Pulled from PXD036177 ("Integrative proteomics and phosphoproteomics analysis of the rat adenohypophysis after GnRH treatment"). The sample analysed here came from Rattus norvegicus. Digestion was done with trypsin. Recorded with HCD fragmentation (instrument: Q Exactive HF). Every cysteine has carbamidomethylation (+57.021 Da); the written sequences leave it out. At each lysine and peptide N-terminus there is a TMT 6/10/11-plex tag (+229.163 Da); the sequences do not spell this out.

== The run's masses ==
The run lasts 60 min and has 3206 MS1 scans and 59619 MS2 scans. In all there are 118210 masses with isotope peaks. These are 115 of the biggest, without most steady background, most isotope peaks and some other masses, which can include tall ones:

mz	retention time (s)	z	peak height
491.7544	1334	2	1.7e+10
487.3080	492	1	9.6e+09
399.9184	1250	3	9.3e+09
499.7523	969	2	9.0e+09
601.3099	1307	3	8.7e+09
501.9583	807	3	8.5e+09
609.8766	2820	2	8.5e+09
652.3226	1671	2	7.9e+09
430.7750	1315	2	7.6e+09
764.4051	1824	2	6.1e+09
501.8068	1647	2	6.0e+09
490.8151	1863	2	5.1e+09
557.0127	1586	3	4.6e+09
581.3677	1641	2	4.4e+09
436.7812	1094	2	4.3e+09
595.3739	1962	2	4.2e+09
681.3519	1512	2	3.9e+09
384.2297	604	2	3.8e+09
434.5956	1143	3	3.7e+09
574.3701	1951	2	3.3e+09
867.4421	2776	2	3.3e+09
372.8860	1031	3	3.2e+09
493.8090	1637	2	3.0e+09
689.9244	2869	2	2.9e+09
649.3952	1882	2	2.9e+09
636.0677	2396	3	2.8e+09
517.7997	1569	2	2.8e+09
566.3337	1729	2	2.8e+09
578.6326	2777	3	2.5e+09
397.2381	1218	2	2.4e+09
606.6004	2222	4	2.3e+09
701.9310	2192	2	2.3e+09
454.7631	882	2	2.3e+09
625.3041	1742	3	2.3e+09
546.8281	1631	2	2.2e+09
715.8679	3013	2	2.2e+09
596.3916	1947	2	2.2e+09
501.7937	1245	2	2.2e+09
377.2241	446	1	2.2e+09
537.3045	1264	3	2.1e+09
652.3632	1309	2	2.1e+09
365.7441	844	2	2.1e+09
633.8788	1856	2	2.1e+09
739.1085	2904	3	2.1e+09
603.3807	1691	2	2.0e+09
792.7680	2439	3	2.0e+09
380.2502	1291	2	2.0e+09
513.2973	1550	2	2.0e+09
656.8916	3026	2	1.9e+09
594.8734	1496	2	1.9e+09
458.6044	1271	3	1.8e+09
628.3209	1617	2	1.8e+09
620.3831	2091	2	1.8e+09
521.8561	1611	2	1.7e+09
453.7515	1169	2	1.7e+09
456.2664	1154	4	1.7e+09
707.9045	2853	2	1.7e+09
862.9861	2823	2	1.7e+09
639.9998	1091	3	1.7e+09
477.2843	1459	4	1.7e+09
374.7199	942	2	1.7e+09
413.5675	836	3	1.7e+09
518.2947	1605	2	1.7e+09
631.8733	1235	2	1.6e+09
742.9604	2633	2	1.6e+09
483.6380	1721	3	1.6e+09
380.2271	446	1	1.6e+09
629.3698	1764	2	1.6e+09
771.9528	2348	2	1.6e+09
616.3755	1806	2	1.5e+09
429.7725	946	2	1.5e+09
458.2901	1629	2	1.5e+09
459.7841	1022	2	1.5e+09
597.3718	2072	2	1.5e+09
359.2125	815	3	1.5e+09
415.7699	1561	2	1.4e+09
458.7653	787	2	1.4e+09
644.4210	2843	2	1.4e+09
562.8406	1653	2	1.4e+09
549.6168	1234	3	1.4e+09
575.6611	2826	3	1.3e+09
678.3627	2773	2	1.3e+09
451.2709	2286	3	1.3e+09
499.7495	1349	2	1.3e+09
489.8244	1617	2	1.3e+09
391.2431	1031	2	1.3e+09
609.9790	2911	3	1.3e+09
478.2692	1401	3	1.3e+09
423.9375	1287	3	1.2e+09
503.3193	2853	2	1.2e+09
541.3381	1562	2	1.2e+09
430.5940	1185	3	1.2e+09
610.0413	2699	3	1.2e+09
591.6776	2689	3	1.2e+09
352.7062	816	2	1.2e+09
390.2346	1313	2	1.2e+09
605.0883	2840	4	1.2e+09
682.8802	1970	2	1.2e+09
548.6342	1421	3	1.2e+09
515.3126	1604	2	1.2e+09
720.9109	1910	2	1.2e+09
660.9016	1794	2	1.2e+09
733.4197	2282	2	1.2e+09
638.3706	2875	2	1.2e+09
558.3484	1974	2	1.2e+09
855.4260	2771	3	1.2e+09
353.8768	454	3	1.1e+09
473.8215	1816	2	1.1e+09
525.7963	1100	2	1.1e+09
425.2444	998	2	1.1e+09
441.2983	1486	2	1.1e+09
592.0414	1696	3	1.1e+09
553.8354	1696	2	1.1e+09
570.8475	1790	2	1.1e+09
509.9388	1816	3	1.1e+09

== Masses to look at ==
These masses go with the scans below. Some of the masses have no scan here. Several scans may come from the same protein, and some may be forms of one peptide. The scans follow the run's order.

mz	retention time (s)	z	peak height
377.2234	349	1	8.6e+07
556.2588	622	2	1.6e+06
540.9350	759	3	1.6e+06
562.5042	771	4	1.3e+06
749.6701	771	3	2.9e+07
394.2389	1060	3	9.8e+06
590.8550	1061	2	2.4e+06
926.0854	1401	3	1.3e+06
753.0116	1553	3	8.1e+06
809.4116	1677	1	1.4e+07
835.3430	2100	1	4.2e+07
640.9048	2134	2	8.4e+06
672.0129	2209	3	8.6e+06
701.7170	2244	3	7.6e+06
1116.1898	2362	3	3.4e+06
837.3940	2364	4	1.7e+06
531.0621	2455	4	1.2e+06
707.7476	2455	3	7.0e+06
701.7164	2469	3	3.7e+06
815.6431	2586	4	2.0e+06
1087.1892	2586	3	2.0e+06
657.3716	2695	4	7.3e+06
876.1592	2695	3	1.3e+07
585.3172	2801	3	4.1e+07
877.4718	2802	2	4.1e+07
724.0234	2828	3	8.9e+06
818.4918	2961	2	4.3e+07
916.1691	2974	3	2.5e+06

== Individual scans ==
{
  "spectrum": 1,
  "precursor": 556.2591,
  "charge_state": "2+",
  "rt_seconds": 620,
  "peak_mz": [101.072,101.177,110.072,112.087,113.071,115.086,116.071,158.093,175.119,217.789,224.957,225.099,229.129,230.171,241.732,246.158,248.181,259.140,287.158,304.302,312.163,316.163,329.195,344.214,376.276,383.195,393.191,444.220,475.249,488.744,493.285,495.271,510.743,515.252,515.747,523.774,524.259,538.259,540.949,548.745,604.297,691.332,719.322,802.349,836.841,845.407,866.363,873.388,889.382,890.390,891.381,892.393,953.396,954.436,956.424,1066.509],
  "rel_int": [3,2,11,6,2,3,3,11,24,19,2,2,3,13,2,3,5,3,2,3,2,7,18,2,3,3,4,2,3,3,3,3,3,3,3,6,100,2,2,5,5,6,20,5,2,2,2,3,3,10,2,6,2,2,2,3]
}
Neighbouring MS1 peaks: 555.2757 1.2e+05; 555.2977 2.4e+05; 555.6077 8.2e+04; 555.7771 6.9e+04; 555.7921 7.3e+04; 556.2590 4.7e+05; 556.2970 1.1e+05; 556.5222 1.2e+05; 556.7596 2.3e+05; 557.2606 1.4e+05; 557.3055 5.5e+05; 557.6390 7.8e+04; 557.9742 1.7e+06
First choice: NMEDM(ox)AR (99%)
From: A-kinase anchor protein 8 (Akap8, Q63014)
Fragment ions: [(112.087, "immonium R-NH3"), (158.093, "y1-NH3"), (175.119, "y1"), (229.129, "y2-NH3"), (230.171, "tag ion"), (246.158, "y2"), (329.195, "y3-CH4SO"), (344.214, "b1"), (393.191, "y3"), (444.220, "y4-CH4SO"), (475.249, "b2"), (524.259, "precursor-CH4SO(2+)"), (604.297, "b3"), (691.332, "a4"), (719.322, "b4"), (866.363, "b5")]

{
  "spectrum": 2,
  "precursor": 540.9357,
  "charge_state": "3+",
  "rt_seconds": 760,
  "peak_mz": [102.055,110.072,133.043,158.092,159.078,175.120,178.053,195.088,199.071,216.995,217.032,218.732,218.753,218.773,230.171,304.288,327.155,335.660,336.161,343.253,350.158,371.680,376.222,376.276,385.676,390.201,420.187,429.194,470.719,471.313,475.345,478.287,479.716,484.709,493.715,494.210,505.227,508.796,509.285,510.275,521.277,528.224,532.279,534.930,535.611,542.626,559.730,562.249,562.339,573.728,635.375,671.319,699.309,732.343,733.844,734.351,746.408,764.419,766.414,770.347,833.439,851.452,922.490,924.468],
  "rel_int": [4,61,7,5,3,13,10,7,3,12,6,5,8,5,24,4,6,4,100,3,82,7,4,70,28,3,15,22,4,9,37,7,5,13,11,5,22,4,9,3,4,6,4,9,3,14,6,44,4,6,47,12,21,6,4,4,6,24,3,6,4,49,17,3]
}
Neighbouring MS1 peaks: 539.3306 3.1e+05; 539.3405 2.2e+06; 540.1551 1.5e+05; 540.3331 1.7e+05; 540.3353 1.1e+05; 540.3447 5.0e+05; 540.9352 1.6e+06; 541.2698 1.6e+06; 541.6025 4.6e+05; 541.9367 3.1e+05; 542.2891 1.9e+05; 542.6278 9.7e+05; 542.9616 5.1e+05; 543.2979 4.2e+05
First choice: CN(deam)GHASECVK (99%)
From: Laminin subunit gamma-1 (Lamc1, F1MAA7)
Fragment ions: [(102.055, "immonium E"), (110.072, "immonium H"), (133.043, "immonium C(cam)"), (159.078, "internal AS"), (195.088, "internal GH"), (230.171, "tag ion"), (350.158, "b4(2+)"), (376.276, "y1"), (385.676, "b5(2+)"), (390.201, "b1"), (420.187, "b6-H2O(2+)"), (429.194, "b6(2+)"), (475.345, "y2"), (484.709, "b7-H2O(2+)"), (493.715, "b7(2+)"), (505.227, "b2"), (521.277, "y7-H2O(2+)"), (534.930, "precursor-H2O(3+)"), (562.249, "b3"), (573.728, "b8(2+)"), (635.375, "y3"), (671.319, "a4"), (699.309, "b4"), (746.408, "y4-H2O"), (764.419, "y4"), (770.347, "b5"), (833.439, "y5-H2O"), (851.452, "y5"), (922.490, "y6")]

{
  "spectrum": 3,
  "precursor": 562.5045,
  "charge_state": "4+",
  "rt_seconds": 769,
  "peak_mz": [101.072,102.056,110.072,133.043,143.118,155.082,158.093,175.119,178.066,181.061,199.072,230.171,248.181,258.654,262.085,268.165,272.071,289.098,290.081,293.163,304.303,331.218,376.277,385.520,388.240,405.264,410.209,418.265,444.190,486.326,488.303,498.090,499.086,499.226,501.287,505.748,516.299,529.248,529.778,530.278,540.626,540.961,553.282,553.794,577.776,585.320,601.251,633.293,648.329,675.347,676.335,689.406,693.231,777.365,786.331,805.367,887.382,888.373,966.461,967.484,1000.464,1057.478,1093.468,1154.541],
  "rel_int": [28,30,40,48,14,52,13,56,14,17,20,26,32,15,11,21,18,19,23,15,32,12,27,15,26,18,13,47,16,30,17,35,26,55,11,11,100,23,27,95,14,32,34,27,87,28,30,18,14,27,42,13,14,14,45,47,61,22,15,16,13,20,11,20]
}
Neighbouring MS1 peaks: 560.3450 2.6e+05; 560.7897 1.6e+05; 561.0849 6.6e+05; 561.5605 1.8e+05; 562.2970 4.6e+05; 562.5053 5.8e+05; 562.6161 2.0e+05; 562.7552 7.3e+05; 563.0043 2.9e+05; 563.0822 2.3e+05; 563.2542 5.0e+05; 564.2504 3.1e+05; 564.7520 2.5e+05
First choice: TGQCECQPGITGQHCER (99%)
From: Laminin subunit gamma-1 (Lamc1, F1MAA7)
Fragment ions: [(101.072, "immonium Q"), (102.056, "immonium E"), (110.072, "immonium H"), (133.043, "immonium C(cam)"), (158.093, "y1-NH3"), (175.119, "y1"), (230.171, "tag ion"), (268.165, "internal PGI"), (331.218, "b1"), (385.520, "y10(3+)"), (388.240, "b2"), (444.190, "y7(2+)"), (488.303, "a3"), (516.299, "b3"), (529.248, "y9(2+)"), (577.776, "y10(2+)"), (601.251, "y4"), (633.293, "y11-NH3(2+)"), (676.335, "b4"), (786.331, "y6"), (805.367, "b5"), (887.382, "y7"), (1000.464, "y8"), (1057.478, "y9"), (1093.468, "b7"), (1154.541, "y10")]

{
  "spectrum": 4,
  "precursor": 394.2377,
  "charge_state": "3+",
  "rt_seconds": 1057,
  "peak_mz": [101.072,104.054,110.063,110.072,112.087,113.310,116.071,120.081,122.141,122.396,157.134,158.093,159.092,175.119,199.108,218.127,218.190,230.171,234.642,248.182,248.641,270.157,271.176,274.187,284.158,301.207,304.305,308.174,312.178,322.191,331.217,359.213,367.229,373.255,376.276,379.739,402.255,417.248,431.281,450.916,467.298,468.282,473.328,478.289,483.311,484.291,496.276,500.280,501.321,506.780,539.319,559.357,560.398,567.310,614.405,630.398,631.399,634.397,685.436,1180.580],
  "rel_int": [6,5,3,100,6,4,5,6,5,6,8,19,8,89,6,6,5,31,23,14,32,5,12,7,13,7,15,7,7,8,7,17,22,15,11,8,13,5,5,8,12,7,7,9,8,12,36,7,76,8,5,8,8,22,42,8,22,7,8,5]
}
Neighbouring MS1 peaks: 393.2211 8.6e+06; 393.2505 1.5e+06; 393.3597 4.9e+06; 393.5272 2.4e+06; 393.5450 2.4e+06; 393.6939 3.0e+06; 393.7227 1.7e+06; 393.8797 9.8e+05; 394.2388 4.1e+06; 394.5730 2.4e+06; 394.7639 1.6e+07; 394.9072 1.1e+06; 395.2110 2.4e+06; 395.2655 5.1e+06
First choice: EHALQVVR (99%)
From: Dolichyl pyrophosphate Man9GlcNAc2 alpha-1,3-glucosyltransferase (Alg6, Q3T1L5)
Fragment ions: [(101.072, "immonium Q"), (110.072, "immonium H"), (112.087, "immonium R-NH3"), (158.093, "y1-NH3"), (175.119, "y1"), (230.171, "tag ion"), (248.641, "b2(2+)"), (274.187, "y2"), (284.158, "b3(2+)"), (322.191, "internal HAL"), (331.217, "a1"), (359.213, "b1"), (373.255, "y3"), (468.282, "a2"), (484.291, "y4-NH3"), (496.276, "b2"), (501.321, "y4"), (539.319, "a3"), (567.310, "b3"), (614.405, "y5"), (685.436, "y6")]

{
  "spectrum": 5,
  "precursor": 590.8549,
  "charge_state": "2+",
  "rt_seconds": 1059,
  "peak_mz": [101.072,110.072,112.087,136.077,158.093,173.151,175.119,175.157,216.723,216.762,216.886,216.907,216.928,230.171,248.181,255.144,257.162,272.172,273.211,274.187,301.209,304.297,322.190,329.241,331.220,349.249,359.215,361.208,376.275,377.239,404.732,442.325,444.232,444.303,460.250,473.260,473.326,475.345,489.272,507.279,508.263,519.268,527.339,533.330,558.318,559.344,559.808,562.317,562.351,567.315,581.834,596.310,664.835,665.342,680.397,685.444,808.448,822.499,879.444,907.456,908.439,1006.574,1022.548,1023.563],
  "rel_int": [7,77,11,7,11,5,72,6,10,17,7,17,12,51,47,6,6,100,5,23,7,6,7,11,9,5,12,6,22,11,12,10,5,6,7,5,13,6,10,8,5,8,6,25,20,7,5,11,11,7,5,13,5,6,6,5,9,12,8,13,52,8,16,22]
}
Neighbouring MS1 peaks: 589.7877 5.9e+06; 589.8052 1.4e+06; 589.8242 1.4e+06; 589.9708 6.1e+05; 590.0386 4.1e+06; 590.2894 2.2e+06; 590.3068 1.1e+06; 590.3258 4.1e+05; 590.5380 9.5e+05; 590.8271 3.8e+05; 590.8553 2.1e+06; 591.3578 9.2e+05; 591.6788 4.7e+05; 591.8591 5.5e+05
Same neutral mass as scan 4, at another charge and at about the same time. Shared peaks include scan 4's b1, b3, y1, y2 and y6.
First choice: EHALQVVR (99%)
From: Dolichyl pyrophosphate Man9GlcNAc2 alpha-1,3-glucosyltransferase (Alg6, Q3T1L5)
Fragment ions: [(101.072, "immonium Q"), (110.072, "immonium H"), (112.087, "immonium R-NH3"), (158.093, "y1-NH3"), (175.119, "y1"), (230.171, "tag ion"), (257.162, "y2-NH3"), (274.187, "y2"), (322.190, "internal HAL"), (331.220, "a1"), (359.215, "b1"), (404.732, "b5(2+)"), (567.315, "b3"), (680.397, "b4"), (685.444, "y6"), (808.448, "b5"), (822.499, "y7"), (1006.574, "b7")]

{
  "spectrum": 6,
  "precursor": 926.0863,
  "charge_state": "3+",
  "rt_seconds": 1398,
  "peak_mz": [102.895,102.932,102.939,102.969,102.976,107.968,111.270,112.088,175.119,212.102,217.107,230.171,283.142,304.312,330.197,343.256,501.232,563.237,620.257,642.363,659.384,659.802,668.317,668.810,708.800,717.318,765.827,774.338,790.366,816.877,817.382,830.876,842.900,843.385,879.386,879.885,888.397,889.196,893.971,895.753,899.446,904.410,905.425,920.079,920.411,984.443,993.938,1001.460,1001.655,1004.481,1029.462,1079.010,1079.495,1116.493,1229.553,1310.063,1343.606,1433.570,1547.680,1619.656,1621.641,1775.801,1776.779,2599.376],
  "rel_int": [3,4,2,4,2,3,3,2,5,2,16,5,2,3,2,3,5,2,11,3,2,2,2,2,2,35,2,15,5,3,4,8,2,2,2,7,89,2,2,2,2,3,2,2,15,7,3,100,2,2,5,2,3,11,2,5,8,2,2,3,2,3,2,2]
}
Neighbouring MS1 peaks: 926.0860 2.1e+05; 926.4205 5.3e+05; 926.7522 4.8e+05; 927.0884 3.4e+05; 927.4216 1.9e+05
First choice: LCRPCQCNDNIDPNAVGNCNR (99%)
From: Laminin subunit gamma-1 (Lamc1, F1MAA7)
Fragment ions: [(112.088, "immonium R-NH3"), (175.119, "y1"), (212.102, "internal PN"), (230.171, "tag ion"), (283.142, "internal PNA"), (330.197, "b3(2+)"), (343.256, "b1"), (501.232, "y9(2+)"), (563.237, "y4"), (620.257, "y5"), (642.363, "b3-NH3"), (659.384, "b3"), (659.802, "b8(2+)"), (708.800, "b9-NH3(2+)"), (717.318, "b9(2+)"), (765.827, "b10-NH3(2+)"), (774.338, "b10(2+)"), (790.366, "y7"), (830.876, "b11(2+)"), (879.386, "b12-H2O(2+)"), (879.885, "b12-NH3(2+)"), (888.397, "b12(2+)"), (899.446, "b5-NH3"), (904.410, "y8"), (920.079, "precursor-H2O(3+)"), (920.411, "precursor-NH3(3+)"), (984.443, "y9-NH3"), (993.938, "b14(2+)"), (1001.460, "y9"), (1029.462, "b15(2+)"), (1079.010, "b16(2+)"), (1116.493, "y10"), (1229.553, "y11"), (1343.606, "y12"), (1547.680, "b10"), (1775.801, "b12")]

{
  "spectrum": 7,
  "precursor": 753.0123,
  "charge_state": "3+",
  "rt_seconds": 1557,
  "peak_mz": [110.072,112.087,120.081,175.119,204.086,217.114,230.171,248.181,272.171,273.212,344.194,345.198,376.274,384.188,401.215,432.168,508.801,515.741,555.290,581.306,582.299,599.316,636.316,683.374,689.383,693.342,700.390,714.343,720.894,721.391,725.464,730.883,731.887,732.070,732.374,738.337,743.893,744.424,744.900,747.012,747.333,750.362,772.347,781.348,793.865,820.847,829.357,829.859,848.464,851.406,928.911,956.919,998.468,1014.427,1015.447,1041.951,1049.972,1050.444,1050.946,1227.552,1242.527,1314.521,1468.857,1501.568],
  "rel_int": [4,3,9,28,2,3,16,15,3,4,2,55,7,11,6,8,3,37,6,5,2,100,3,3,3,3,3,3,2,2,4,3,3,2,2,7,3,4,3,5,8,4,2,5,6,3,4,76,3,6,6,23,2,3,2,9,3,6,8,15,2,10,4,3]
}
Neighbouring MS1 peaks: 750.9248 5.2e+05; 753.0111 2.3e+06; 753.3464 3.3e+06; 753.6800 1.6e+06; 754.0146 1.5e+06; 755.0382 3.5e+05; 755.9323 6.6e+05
First choice: N(deam)GSFGGTFNDCRDPTPER (99%)
From: A-kinase anchor protein 8 (Akap8, Q63014)
Fragment ions: [(112.087, "immonium R-NH3"), (120.081, "immonium F"), (175.119, "y1"), (230.171, "tag ion"), (345.198, "b1"), (384.188, "y3-NH3"), (401.215, "y3"), (432.168, "internal DCR"), (515.741, "y8(2+)"), (581.306, "y5-H2O"), (599.316, "y5"), (636.316, "b4"), (693.342, "b5"), (714.343, "y6"), (747.012, "precursor-H2O(3+)"), (747.333, "precursor-NH3(3+)"), (750.362, "b6"), (772.347, "b12(2+)"), (820.847, "b13-H2O(2+)"), (829.859, "b13(2+)"), (851.406, "b7"), (928.911, "b15(2+)"), (956.919, "y17(2+)"), (1041.951, "b17(2+)"), (1227.552, "b10"), (1242.527, "y10-NH3")]

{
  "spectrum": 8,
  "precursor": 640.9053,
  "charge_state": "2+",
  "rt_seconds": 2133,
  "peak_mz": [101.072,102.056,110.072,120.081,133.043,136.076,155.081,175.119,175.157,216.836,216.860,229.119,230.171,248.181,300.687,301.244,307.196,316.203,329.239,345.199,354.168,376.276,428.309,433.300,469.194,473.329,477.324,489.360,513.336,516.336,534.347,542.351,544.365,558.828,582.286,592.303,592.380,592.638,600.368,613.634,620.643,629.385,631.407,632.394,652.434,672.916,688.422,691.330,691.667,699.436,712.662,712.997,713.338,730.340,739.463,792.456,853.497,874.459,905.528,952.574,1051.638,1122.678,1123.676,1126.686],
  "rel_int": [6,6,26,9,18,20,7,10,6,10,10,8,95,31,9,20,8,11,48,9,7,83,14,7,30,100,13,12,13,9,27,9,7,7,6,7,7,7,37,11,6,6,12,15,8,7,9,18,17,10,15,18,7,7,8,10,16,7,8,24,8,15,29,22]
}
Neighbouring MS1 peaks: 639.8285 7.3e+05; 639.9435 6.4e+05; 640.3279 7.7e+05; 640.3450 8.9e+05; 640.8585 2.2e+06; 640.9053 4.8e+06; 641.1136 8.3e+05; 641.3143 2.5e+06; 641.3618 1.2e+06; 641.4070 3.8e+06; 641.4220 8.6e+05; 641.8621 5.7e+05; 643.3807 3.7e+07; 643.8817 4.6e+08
First choice: VVNSYLK (99%)
From: ATP-binding cassette sub-family A member 2 (Abca2, Q9ESR9)
Fragment ions: [(136.076, "immonium Y"), (230.171, "tag ion"), (301.244, "a1"), (329.239, "b1"), (376.276, "y1"), (428.309, "b2"), (489.360, "y2"), (542.351, "b3"), (629.385, "b4"), (632.394, "precursor-NH3(2+)"), (652.434, "y3"), (739.463, "y4"), (792.456, "b5"), (853.497, "y5"), (905.528, "b6"), (952.574, "y6")]

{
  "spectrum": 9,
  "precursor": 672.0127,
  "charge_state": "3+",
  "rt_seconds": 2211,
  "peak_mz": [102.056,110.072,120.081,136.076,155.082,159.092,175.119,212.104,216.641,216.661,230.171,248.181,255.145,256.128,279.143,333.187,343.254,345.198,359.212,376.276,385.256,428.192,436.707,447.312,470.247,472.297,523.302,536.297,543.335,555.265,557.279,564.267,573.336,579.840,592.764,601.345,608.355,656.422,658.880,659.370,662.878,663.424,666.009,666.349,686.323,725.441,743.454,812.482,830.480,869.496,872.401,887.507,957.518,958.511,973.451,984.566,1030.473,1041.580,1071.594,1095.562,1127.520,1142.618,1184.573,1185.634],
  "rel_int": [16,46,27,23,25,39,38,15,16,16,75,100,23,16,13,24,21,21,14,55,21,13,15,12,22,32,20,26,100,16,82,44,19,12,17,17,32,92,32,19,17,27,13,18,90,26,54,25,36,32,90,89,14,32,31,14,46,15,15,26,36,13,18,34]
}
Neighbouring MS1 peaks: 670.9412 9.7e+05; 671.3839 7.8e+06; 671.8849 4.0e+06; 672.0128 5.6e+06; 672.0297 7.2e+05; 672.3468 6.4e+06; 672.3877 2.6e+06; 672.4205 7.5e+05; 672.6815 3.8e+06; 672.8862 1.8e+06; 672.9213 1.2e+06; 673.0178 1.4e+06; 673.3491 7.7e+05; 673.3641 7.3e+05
First choice: LEALSSGPGTWESHSAR (99%)
From: ATP-binding cassette sub-family A member 2 (Abca2, Q9ESR9)
Fragment ions: [(102.056, "immonium E"), (110.072, "immonium H"), (155.082, "internal GP"), (159.092, "immonium W"), (175.119, "y1"), (212.104, "internal GPG"), (230.171, "tag ion"), (256.128, "internal PGT"), (279.143, "y5(2+)"), (333.187, "y3"), (343.254, "b1"), (428.192, "y7-NH3(2+)"), (436.707, "y7(2+)"), (470.247, "y4"), (472.297, "b2"), (543.335, "b3"), (555.265, "y10-H2O(2+)"), (557.279, "y5"), (564.267, "y10(2+)"), (656.422, "b4"), (666.009, "precursor-H2O(3+)"), (666.349, "precursor-H2O(3+) M+1"), (686.323, "y6"), (725.441, "b5-H2O"), (743.454, "b5"), (812.482, "b6-H2O"), (830.480, "b6"), (869.496, "b7-H2O"), (872.401, "y7"), (887.507, "b7"), (973.451, "y8"), (984.566, "b8"), (1030.473, "y9"), (1041.580, "b9"), (1127.520, "y10"), (1142.618, "b10")]

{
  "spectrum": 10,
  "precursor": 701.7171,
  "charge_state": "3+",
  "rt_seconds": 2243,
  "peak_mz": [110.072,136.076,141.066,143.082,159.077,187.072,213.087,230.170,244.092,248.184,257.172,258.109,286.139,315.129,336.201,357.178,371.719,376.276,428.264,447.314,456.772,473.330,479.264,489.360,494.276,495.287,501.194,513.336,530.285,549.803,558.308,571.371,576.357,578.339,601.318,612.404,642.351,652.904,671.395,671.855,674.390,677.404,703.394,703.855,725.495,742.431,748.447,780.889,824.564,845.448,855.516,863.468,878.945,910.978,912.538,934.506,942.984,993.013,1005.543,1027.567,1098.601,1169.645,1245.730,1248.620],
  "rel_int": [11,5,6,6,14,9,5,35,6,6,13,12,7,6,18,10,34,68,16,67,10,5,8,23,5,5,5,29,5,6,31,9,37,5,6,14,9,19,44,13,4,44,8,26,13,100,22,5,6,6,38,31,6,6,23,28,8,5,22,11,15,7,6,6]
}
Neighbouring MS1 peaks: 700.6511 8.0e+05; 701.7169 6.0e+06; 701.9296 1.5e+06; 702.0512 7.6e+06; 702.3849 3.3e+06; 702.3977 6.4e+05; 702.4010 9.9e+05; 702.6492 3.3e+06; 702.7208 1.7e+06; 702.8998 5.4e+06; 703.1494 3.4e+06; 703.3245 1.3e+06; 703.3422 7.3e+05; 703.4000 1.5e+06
First choice: EAQLALGN(deam)AAADATEAK (99%)
From: Laminin subunit gamma-1 (Lamc1, F1MAA7)
Fragment ions: [(143.082, "internal AA"), (159.077, "internal N(deam)A-CO"), (187.072, "internal N(deam)A"), (230.170, "tag ion"), (244.092, "internal GN(deam)A"), (258.109, "internal N(deam)AA"), (286.139, "internal LGN(deam)"), (315.129, "internal GN(deam)AA"), (357.178, "internal ALGN(deam)"), (376.276, "y1"), (447.314, "y2"), (530.285, "y9-NH3(2+)"), (558.308, "b3"), (576.357, "y3"), (671.395, "b4"), (677.404, "y4"), (742.431, "b5"), (748.447, "y5"), (855.516, "b6"), (863.468, "y6"), (912.538, "b7"), (934.506, "y7"), (1005.543, "y8"), (1027.567, "b8"), (1098.601, "b9"), (1169.645, "b10"), (1248.620, "y11")]

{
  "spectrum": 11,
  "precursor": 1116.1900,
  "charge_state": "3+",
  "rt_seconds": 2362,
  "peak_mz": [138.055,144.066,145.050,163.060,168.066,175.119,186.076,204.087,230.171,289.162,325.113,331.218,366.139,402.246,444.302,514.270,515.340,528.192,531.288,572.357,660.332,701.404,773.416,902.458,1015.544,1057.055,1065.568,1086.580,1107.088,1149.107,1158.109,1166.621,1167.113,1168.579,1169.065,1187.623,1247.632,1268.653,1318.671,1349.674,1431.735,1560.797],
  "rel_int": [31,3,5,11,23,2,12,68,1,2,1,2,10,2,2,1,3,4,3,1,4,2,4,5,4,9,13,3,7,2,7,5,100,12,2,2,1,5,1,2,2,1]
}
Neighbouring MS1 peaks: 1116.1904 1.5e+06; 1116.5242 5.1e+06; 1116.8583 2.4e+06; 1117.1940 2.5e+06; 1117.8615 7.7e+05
First choice: TLAGEN(HexNAc2Hex5)QTALEIEELNR (90%)
From: Laminin subunit gamma-1 (Lamc1, F1MAA7)
Fragment ions: [(138.055, "HexNAc fragment oxonium"), (144.066, "HexNAc fragment oxonium"), (168.066, "HexNAc-2H2O oxonium"), (175.119, "y1"), (186.076, "HexNAc-H2O oxonium"), (204.087, "HexNAc oxonium"), (230.171, "tag ion"), (289.162, "y2"), (331.218, "b1"), (366.139, "HexHexNAc oxonium"), (402.246, "y3"), (444.302, "b2"), (515.340, "b3"), (528.192, "Hex2HexNAc oxonium"), (531.288, "y4"), (572.357, "b4"), (660.332, "y5"), (701.404, "b5"), (773.416, "y6"), (902.458, "y7"), (1015.544, "y8"), (1065.568, "Y0(2+)"), (1086.580, "y9"), (1167.113, "Y1(2+)"), (1187.623, "y10"), (1268.653, "Y2(2+)"), (1349.674, "Y3(2+)")]

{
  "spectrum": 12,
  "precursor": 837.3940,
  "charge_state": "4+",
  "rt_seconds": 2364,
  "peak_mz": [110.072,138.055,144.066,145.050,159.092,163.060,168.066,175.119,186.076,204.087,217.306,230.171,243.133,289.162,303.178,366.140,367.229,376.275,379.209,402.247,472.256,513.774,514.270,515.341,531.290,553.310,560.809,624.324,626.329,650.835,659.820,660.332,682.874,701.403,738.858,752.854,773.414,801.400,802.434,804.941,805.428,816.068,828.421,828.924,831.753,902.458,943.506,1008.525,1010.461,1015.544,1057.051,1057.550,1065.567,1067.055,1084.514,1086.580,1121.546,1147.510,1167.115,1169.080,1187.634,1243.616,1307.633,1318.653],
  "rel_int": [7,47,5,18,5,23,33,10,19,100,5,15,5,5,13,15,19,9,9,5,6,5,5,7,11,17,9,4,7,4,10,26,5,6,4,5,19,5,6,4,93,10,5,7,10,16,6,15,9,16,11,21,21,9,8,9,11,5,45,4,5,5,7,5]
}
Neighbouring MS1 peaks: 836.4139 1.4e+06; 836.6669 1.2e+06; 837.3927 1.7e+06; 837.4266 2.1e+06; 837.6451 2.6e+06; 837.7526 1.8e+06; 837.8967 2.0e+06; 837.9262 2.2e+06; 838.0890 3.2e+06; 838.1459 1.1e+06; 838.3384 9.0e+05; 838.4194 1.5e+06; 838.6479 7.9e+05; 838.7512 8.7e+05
First choice: TLAGEN(HexNAc2Hex5)QTALEIEELNR (90%)
From: Laminin subunit gamma-1 (Lamc1, F1MAA7)
Fragment ions: [(138.055, "HexNAc fragment oxonium"), (144.066, "HexNAc fragment oxonium"), (168.066, "HexNAc-2H2O oxonium"), (175.119, "y1"), (186.076, "HexNAc-H2O oxonium"), (204.087, "HexNAc oxonium"), (230.171, "tag ion"), (243.133, "internal LE"), (289.162, "y2"), (366.140, "HexHexNAc oxonium"), (402.247, "y3"), (515.341, "b3"), (531.290, "y4"), (660.332, "y5"), (701.403, "b5"), (773.414, "y6"), (902.458, "y7"), (943.506, "b7"), (1015.544, "y8"), (1065.567, "Y0(2+)"), (1086.580, "y9"), (1167.115, "Y1(2+)"), (1187.634, "y10")]

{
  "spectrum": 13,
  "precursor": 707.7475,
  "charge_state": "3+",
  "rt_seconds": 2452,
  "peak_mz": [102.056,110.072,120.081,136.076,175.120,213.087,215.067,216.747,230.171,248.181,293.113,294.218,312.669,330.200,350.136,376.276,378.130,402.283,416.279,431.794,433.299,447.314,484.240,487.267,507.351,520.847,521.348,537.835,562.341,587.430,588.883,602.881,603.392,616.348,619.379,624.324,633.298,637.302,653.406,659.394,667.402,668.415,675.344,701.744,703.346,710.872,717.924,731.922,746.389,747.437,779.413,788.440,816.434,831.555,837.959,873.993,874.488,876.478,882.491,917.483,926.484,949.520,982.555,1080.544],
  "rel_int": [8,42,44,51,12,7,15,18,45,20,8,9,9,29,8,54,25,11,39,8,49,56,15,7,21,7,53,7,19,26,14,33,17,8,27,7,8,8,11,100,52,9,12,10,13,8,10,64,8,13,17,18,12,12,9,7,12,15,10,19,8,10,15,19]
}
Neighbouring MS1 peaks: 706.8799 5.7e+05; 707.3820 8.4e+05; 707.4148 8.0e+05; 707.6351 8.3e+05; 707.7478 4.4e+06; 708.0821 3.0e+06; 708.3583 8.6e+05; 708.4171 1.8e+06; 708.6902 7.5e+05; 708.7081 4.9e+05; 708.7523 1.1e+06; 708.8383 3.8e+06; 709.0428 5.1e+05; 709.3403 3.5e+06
First choice: KPFPLYEEPDAK (99%)
From: A-kinase anchor protein 8 (Akap8, Q63014)
Fragment ions: [(102.056, "immonium E"), (120.081, "immonium F"), (136.076, "immonium Y"), (213.087, "internal PD"), (230.171, "tag ion"), (293.113, "internal YE"), (294.218, "b1(2+)"), (330.200, "y4(2+)"), (376.276, "y1"), (416.279, "b3(2+)"), (447.314, "y2"), (521.348, "b5(2+)"), (562.341, "y3"), (587.430, "b1"), (602.881, "b6(2+)"), (659.394, "y4"), (667.402, "b7(2+)"), (701.744, "precursor-H2O(3+)"), (710.872, "y10-NH3(2+)"), (731.922, "b8(2+)"), (788.440, "y5"), (831.555, "b3"), (837.959, "b10(2+)"), (917.483, "y6"), (1080.544, "y7")]

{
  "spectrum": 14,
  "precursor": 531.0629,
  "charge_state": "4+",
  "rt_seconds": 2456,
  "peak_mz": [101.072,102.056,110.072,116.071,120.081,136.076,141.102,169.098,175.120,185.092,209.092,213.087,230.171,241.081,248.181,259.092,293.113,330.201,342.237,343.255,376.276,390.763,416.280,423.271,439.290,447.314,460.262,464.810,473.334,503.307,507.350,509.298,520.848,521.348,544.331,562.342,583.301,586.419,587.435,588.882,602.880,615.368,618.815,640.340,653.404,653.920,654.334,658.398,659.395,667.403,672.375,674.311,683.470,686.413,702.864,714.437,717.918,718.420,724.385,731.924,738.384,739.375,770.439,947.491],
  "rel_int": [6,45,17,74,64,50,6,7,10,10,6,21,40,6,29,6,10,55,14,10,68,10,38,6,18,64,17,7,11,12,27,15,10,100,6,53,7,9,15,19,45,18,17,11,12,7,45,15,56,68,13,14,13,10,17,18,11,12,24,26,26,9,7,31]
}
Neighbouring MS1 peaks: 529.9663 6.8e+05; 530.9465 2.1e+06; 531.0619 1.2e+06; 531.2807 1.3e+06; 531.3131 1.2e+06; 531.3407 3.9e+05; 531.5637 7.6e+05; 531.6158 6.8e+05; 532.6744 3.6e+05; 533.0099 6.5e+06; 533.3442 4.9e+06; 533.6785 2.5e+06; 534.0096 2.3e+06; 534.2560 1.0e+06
Same neutral mass as scan 13, in a different charge state and at about the same time. Recurring here: that scan's b6(2+), b7(2+), b8(2+), y1, y2, y3, y4 and y4(2+).
First choice: KPFPLYEEPDAK (99%)
From: A-kinase anchor protein 8 (Akap8, Q63014)
Fragment ions: [(102.056, "immonium E"), (120.081, "immonium F"), (136.076, "immonium Y"), (185.092, "internal PD-CO"), (213.087, "internal PD"), (230.171, "tag ion"), (241.081, "internal EE-H2O"), (259.092, "internal EE"), (293.113, "internal YE"), (330.201, "y4(2+)"), (376.276, "y1"), (416.280, "b3(2+)"), (447.314, "y2"), (464.810, "b4(2+)"), (521.348, "b5(2+)"), (544.331, "y3-H2O"), (562.342, "y3"), (587.435, "b1"), (602.880, "b6(2+)"), (658.398, "b7-H2O(2+)"), (659.395, "y4"), (667.403, "b7(2+)"), (731.924, "b8(2+)")]

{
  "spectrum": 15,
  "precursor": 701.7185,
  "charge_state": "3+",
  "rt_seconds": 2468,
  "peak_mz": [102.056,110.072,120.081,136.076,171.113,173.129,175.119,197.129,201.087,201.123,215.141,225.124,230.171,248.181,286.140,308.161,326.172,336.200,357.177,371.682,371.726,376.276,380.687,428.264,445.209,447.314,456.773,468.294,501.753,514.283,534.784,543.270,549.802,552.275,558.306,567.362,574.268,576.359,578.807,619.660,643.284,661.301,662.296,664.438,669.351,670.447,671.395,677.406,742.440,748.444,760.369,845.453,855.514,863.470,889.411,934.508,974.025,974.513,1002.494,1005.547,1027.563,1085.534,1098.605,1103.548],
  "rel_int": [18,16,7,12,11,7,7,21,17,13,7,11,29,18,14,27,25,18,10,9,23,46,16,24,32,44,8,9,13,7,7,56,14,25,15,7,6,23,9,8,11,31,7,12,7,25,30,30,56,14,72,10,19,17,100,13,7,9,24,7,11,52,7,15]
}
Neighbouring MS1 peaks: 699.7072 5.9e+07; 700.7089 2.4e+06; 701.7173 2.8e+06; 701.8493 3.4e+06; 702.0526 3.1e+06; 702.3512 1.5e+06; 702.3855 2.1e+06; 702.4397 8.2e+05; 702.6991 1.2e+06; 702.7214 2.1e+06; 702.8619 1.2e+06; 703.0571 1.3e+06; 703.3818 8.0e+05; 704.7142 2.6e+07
Same precursor as scan 10, but 4 min later. Recurring here: that scan's y1, y2, y3, y4, y5, y6, y7 and y8.
First choice: EAQLALGN(deam)AAADATEAK (99%)
From: Laminin subunit gamma-1 (Lamc1, F1MAA7)
Fragment ions: [(102.056, "immonium E"), (230.171, "tag ion"), (286.140, "internal LGN(deam)"), (357.177, "internal ALGN(deam)"), (376.276, "y1"), (447.314, "y2"), (558.306, "b3"), (576.359, "y3"), (671.395, "b4"), (677.406, "y4"), (742.440, "b5"), (748.444, "y5"), (845.453, "y6-H2O"), (855.514, "b6"), (863.470, "y6"), (934.508, "y7"), (1005.547, "y8"), (1027.563, "b8"), (1098.605, "b9")]

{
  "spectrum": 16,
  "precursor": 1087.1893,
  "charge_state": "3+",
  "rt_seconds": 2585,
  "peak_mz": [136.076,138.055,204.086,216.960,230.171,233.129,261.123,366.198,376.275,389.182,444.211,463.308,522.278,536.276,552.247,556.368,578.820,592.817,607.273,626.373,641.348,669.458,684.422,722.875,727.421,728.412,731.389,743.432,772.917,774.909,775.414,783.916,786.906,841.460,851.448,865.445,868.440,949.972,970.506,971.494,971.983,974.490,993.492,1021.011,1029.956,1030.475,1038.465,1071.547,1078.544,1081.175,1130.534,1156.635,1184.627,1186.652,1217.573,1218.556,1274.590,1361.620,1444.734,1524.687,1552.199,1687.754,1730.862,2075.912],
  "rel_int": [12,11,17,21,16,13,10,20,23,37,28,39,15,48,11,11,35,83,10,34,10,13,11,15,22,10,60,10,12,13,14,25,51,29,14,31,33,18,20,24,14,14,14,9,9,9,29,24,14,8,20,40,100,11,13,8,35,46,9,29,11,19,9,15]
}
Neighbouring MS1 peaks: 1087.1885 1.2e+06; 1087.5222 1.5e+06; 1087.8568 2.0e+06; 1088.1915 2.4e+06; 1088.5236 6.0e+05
First choice: TREDGPWIPYQYYSGSCENTYSK (99%)
From: Laminin subunit gamma-1 (Lamc1, F1MAA7)
Fragment ions: [(136.076, "immonium Y"), (230.171, "tag ion"), (233.129, "internal PY-CO"), (261.123, "internal PY"), (366.198, "b4(2+)"), (376.275, "y1"), (389.182, "internal PYQ"), (463.308, "y2"), (536.276, "b7(2+)"), (552.247, "internal PYQY"), (592.817, "b8(2+)"), (626.373, "y3"), (641.348, "b9(2+)"), (722.875, "b10(2+)"), (727.421, "y4"), (731.389, "b4"), (786.906, "b11(2+)"), (841.460, "y5"), (868.440, "b12(2+)"), (949.972, "b13(2+)"), (970.506, "y6"), (993.492, "b14(2+)"), (1029.956, "y15-NH3(2+)"), (1038.465, "y15(2+)"), (1071.547, "b7"), (1081.175, "precursor-H2O(3+)"), (1130.534, "y7"), (1156.635, "a8"), (1184.627, "b8"), (1217.573, "y8"), (1274.590, "y9"), (1361.620, "y10"), (1444.734, "b10"), (1524.687, "y11"), (1687.754, "y12"), (2075.912, "y15")]

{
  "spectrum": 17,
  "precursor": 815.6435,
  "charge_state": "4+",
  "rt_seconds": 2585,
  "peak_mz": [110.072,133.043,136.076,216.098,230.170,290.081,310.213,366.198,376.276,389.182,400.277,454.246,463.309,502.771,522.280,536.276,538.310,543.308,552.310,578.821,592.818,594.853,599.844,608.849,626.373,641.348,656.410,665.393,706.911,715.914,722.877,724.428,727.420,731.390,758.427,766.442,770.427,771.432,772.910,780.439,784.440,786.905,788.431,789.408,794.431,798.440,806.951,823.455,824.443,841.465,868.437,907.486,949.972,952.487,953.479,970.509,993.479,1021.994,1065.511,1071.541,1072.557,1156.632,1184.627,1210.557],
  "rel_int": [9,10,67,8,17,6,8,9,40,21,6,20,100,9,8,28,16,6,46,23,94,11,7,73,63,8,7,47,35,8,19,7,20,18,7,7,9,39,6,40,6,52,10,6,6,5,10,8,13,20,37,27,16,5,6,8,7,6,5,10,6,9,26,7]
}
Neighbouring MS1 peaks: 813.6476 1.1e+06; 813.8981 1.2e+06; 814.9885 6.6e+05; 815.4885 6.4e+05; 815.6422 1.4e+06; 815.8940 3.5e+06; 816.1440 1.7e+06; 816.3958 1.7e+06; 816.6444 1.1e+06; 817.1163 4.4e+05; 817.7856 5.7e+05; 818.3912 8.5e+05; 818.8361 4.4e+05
The same neutral mass as scan 16, at another charge and at about the same time. Recurring here: scan 16's b13(2+), b14(2+), y1, y2, y3, y4, y5 and y6.
First choice: TREDGPWIPYQYYSGSCENTYSK (99%)
From: Laminin subunit gamma-1 (Lamc1, F1MAA7)
Fragment ions: [(133.043, "immonium C(cam)"), (136.076, "immonium Y"), (216.098, "internal NT"), (230.170, "tag ion"), (290.081, "internal CE"), (366.198, "b4(2+)"), (376.276, "y1"), (389.182, "internal PYQ"), (454.246, "internal GPWI"), (463.309, "y2"), (536.276, "b7(2+)"), (592.818, "b8(2+)"), (626.373, "y3"), (641.348, "b9(2+)"), (722.877, "b10(2+)"), (727.420, "y4"), (731.390, "b4"), (786.905, "b11(2+)"), (823.455, "y5-H2O"), (824.443, "y5-NH3"), (841.465, "y5"), (868.437, "b12(2+)"), (949.972, "b13(2+)"), (952.487, "y6-H2O"), (953.479, "y6-NH3"), (970.509, "y6"), (993.479, "b14(2+)"), (1021.994, "b15(2+)"), (1065.511, "b16(2+)"), (1071.541, "b7"), (1156.632, "a8"), (1184.627, "b8")]

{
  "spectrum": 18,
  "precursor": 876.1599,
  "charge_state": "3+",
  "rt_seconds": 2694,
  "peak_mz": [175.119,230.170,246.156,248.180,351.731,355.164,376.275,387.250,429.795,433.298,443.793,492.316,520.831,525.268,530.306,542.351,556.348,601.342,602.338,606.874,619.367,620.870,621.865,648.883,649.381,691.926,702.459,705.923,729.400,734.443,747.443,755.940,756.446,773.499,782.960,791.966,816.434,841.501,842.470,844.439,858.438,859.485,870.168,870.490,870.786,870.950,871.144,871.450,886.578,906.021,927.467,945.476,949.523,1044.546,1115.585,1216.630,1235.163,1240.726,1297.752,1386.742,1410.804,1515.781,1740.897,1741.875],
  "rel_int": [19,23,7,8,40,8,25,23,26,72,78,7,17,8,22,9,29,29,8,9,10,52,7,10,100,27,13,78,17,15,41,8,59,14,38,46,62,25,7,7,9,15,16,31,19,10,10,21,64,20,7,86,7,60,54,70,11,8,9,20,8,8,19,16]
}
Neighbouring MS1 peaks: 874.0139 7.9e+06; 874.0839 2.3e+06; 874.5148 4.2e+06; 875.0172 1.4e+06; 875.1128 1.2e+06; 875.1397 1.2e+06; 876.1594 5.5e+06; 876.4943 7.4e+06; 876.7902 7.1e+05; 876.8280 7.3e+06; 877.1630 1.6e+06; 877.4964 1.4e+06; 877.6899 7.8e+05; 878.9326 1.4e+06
First choice: KDALPGAEGLTAVESQAGNLAR (99%)
From: ATP-binding cassette sub-family A member 2 (Abca2, Q9ESR9)
Fragment ions: [(175.119, "y1"), (230.170, "tag ion"), (246.156, "y2"), (351.731, "b2(2+)"), (355.164, "internal PGAE"), (387.250, "b3(2+)"), (443.793, "b4(2+)"), (492.316, "b5(2+)"), (520.831, "b6(2+)"), (525.268, "internal PGAEGL"), (530.306, "y5"), (556.348, "b7(2+)"), (601.342, "y6"), (620.870, "b8(2+)"), (649.381, "b9(2+)"), (702.459, "b2"), (705.923, "b10(2+)"), (729.400, "y7"), (747.443, "b11-H2O(2+)"), (756.446, "b11(2+)"), (773.499, "b3"), (782.960, "b12-H2O(2+)"), (791.966, "b12(2+)"), (816.434, "y8"), (841.501, "b13(2+)"), (870.490, "precursor-NH3(3+)"), (870.950, "y18(2+)"), (886.578, "b4"), (906.021, "b14(2+)"), (927.467, "y9-H2O"), (945.476, "y9"), (1044.546, "y10"), (1115.585, "y11"), (1216.630, "y12"), (1240.726, "b8"), (1297.752, "b9"), (1386.742, "y14"), (1515.781, "y15"), (1740.897, "y18")]

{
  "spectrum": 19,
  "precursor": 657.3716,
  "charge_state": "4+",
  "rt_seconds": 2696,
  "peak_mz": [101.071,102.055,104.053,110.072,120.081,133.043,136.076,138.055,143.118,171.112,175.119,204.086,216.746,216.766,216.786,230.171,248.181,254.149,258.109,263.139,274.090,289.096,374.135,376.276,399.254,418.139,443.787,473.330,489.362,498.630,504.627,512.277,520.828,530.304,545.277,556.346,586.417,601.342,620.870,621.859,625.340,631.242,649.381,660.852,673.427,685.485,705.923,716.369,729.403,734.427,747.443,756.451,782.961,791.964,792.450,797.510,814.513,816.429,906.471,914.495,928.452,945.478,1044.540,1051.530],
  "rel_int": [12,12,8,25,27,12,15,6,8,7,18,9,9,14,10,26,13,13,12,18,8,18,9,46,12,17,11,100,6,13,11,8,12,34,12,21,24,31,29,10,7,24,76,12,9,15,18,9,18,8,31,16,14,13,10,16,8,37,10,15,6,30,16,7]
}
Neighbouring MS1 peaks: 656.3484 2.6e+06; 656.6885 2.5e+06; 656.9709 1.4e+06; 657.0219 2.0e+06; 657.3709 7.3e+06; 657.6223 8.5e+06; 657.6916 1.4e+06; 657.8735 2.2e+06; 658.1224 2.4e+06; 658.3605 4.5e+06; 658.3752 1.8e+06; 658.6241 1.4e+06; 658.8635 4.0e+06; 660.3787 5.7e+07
The same neutral mass as scan 18, in a different charge state and at about the same time. The peaks in common include that scan's b12(2+), y1, y5, y6, y7, y8, y9 and y10.
First choice: KDALPGAEGLTAVESQAGNLAR (99%)
From: ATP-binding cassette sub-family A member 2 (Abca2, Q9ESR9)
Fragment ions: [(101.071, "immonium Q"), (102.055, "immonium E"), (175.119, "y1"), (230.171, "tag ion"), (258.109, "internal GAE"), (443.787, "b4(2+)"), (520.828, "b6(2+)"), (530.304, "y5"), (556.346, "b7(2+)"), (601.342, "y6"), (620.870, "b8(2+)"), (649.381, "b9(2+)"), (705.923, "b10(2+)"), (729.403, "y7"), (747.443, "b11-H2O(2+)"), (756.451, "b11(2+)"), (782.961, "b12-H2O(2+)"), (791.964, "b12(2+)"), (816.429, "y8"), (928.452, "y9-NH3"), (945.478, "y9"), (1044.540, "y10")]

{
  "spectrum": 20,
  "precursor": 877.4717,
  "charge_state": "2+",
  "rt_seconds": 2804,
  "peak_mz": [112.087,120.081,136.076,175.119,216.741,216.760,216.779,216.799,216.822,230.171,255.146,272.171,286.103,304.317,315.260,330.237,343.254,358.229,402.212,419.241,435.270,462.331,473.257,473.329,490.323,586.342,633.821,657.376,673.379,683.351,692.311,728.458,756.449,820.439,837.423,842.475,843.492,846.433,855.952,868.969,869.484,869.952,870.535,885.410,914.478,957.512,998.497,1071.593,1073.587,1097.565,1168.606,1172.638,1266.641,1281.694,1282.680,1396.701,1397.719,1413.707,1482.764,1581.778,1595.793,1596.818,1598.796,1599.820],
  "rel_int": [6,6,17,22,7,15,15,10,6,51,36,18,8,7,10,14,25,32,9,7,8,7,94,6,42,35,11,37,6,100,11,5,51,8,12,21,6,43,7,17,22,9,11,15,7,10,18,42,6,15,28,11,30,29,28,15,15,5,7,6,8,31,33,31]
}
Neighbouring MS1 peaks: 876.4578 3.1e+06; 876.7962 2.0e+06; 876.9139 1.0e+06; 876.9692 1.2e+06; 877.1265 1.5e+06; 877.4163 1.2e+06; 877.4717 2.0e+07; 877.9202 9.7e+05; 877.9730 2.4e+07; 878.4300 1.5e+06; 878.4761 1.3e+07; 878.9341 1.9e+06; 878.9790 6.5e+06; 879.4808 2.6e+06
First choice: QDIAVISDTYFPR (99%)
From: Laminin subunit gamma-1 (Lamc1, F1MAA7)
Fragment ions: [(112.087, "immonium R-NH3"), (120.081, "immonium F"), (136.076, "immonium Y"), (175.119, "y1"), (230.171, "tag ion"), (255.146, "y2-NH3"), (272.171, "y2"), (330.237, "a1"), (358.229, "b1"), (402.212, "y3-NH3"), (419.241, "y3"), (473.257, "b2"), (586.342, "b3"), (657.376, "b4"), (683.351, "y5"), (756.449, "b5"), (868.969, "precursor-NH3(2+)"), (885.410, "y7"), (998.497, "y8"), (1071.593, "b8"), (1097.565, "y9"), (1168.606, "y10"), (1172.638, "b9"), (1281.694, "y11"), (1396.701, "y12"), (1482.764, "b11")]

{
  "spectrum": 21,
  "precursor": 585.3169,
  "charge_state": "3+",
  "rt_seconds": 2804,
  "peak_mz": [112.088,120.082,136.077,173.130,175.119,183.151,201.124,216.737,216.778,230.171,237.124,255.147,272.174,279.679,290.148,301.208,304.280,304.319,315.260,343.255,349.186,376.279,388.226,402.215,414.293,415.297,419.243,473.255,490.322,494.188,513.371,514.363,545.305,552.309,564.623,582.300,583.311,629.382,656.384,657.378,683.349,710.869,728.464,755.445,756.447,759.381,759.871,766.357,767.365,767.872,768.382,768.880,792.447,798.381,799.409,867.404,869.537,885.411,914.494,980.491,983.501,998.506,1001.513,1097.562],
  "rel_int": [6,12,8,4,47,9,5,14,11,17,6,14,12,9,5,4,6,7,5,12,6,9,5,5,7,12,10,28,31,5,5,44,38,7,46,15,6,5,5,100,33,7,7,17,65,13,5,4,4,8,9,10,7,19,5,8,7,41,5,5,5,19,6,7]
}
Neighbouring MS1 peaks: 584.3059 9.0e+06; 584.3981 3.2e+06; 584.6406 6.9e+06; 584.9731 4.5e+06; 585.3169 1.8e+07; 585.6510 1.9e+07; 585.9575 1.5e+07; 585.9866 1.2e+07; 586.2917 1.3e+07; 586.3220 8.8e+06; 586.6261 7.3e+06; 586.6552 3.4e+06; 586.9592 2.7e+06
The same neutral mass as scan 20, in a different charge state and at about the same time. The peaks in common include that scan's b5, y1, y2, y3, y5, y7, y8 and y9.
First choice: QDIAVISDTYFPR (99%)
From: Laminin subunit gamma-1 (Lamc1, F1MAA7)
Fragment ions: [(112.088, "immonium R-NH3"), (120.082, "immonium F"), (136.077, "immonium Y"), (173.130, "internal IS-CO"), (175.119, "y1"), (201.124, "internal IS"), (230.171, "tag ion"), (255.147, "y2-NH3"), (272.174, "y2"), (402.215, "y3-NH3"), (419.243, "y3"), (473.255, "b2"), (582.300, "y4"), (629.382, "a4"), (657.378, "b4"), (683.349, "y5"), (756.447, "b5"), (798.381, "y6"), (867.404, "y7-H2O"), (869.537, "b6"), (885.411, "y7"), (980.491, "y8-H2O"), (998.506, "y8"), (1097.562, "y9")]

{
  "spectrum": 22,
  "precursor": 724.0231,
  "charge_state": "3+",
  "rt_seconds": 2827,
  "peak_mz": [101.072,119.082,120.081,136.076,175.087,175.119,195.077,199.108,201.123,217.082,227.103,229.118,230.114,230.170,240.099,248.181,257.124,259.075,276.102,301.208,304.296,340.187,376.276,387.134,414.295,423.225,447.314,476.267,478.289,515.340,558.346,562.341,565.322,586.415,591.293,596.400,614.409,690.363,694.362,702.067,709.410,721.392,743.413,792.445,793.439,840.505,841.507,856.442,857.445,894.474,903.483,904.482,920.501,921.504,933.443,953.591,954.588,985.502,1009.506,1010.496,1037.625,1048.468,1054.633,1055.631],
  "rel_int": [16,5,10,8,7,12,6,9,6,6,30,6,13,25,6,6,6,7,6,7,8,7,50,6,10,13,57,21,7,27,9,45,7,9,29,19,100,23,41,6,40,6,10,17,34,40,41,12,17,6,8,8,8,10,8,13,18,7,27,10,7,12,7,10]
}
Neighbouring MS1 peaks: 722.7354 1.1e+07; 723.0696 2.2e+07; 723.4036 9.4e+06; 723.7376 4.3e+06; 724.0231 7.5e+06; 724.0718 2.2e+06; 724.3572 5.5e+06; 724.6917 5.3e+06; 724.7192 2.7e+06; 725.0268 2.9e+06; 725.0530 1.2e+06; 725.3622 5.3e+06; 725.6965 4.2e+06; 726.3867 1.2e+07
First choice: TFSEVTDLDNEVN(deam)GMLR (99%)
From: Laminin subunit gamma-1 (Lamc1, F1MAA7)
Fragment ions: [(120.081, "immonium F"), (175.119, "y1"), (230.170, "tag ion"), (476.267, "y4"), (478.289, "b2"), (565.322, "b3"), (591.293, "y5"), (690.363, "y6"), (694.362, "b4"), (793.439, "b5"), (894.474, "b6"), (933.443, "y8"), (1009.506, "b7"), (1048.468, "y9")]

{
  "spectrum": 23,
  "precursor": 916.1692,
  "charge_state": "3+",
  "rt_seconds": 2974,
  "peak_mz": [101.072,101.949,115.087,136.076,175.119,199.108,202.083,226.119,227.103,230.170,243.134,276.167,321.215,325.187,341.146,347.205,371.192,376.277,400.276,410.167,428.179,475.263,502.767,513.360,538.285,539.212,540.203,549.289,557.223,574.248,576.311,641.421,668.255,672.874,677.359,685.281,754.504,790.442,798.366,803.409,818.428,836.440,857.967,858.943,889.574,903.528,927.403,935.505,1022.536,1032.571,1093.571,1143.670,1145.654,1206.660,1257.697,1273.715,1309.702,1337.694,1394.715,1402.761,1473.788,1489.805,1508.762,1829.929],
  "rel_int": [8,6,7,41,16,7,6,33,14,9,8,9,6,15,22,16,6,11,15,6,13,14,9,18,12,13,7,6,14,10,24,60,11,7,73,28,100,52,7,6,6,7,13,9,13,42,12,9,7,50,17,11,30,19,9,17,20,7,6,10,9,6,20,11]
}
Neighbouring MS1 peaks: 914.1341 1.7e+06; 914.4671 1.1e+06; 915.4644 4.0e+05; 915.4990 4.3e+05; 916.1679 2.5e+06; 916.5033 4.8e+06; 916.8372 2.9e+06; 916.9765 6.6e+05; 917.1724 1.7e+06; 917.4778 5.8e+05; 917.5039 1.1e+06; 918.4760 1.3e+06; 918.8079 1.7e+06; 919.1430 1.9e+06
First choice: AVLQLYPENSEQLELITTQATR (99%)
From: 18S rRNA (guanine-N(7))-methyltransferase (Bud23, B1H275)
Fragment ions: [(101.072, "immonium Q"), (136.076, "immonium Y"), (175.119, "y1"), (199.108, "internal PE-CO"), (202.083, "internal NS"), (227.103, "internal PE"), (230.170, "tag ion"), (243.134, "internal LE"), (276.167, "y2"), (341.146, "internal PEN"), (347.205, "y3"), (371.192, "internal EQL"), (400.276, "b2"), (428.179, "internal PENS"), (475.263, "y4"), (513.360, "b3"), (557.223, "internal PENSE"), (576.311, "y5"), (641.421, "b4"), (677.359, "y6"), (685.281, "internal PENSEQ"), (754.504, "b5"), (790.442, "y7"), (903.528, "y8"), (1032.571, "y9"), (1143.670, "b8"), (1145.654, "y10"), (1257.697, "b9"), (1273.715, "y11"), (1402.761, "y12"), (1473.788, "b11"), (1829.929, "y16")]

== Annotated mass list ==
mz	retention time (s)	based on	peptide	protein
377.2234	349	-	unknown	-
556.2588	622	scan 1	NMEDM(ox)AR	Akap8
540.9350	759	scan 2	CN(deam)GHASECVK	Lamc1
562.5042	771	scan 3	TGQCECQPGITGQHCER	Lamc1
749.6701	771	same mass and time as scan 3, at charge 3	TGQCECQPGITGQHCER	Lamc1
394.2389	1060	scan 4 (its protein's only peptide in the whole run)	EHALQVVR	Alg6 (rests on one peptide)
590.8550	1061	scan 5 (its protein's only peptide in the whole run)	EHALQVVR	Alg6 (rests on one peptide)
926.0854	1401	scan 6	LCRPCQCNDNIDPNAVGNCNR	Lamc1
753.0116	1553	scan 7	N(deam)GSFGGTFNDCRDPTPER	Akap8
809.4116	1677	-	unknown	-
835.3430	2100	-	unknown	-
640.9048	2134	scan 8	VVNSYLK	Abca2
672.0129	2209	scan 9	LEALSSGPGTWESHSAR	Abca2
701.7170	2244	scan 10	EAQLALGN(deam)AAADATEAK	Lamc1
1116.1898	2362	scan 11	TLAGEN(HexNAc2Hex5)QTALEIEELNR	Lamc1
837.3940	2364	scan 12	TLAGEN(HexNAc2Hex5)QTALEIEELNR	Lamc1
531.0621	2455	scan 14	KPFPLYEEPDAK	Akap8
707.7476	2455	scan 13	KPFPLYEEPDAK	Akap8
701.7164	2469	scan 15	EAQLALGN(deam)AAADATEAK	Lamc1
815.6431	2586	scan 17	TREDGPWIPYQYYSGSCENTYSK	Lamc1
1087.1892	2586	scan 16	TREDGPWIPYQYYSGSCENTYSK	Lamc1
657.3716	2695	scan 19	KDALPGAEGLTAVESQAGNLAR	Abca2
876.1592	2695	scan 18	KDALPGAEGLTAVESQAGNLAR	Abca2
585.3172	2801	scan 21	QDIAVISDTYFPR	Lamc1
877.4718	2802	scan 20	QDIAVISDTYFPR	Lamc1
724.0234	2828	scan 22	TFSEVTDLDNEVN(deam)GMLR	Lamc1
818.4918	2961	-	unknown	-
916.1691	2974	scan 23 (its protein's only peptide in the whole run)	AVLQLYPENSEQLELITTQATR	Bud23 (rests on one peptide)

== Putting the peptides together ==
- Scans 1, 7, 13 and 14: 3 peptides of A-kinase anchor protein 8 (Akap8, Q63014). These scans cover residues 163-180, 304-315 and 634-640 of its 687 residues.
- Scans 2, 3, 6, 10, 11, 12, 15, 16, 17, 20, 21 and 22: 8 peptides of Laminin subunit gamma-1 (Lamc1, F1MAA7). These scans cover residues 164-186, 286-295, 543-555, 822-842, 949-965, 1216-1232, 1405-1421 and 1448-1464 of its 1607 residues.
- Scans 8, 9, 18 and 19: 3 peptides of ATP-binding cassette sub-family A member 2 (Abca2, Q9ESR9). These scans cover residues 127-143, 1340-1361 and 1937-1943 of its 2434 residues.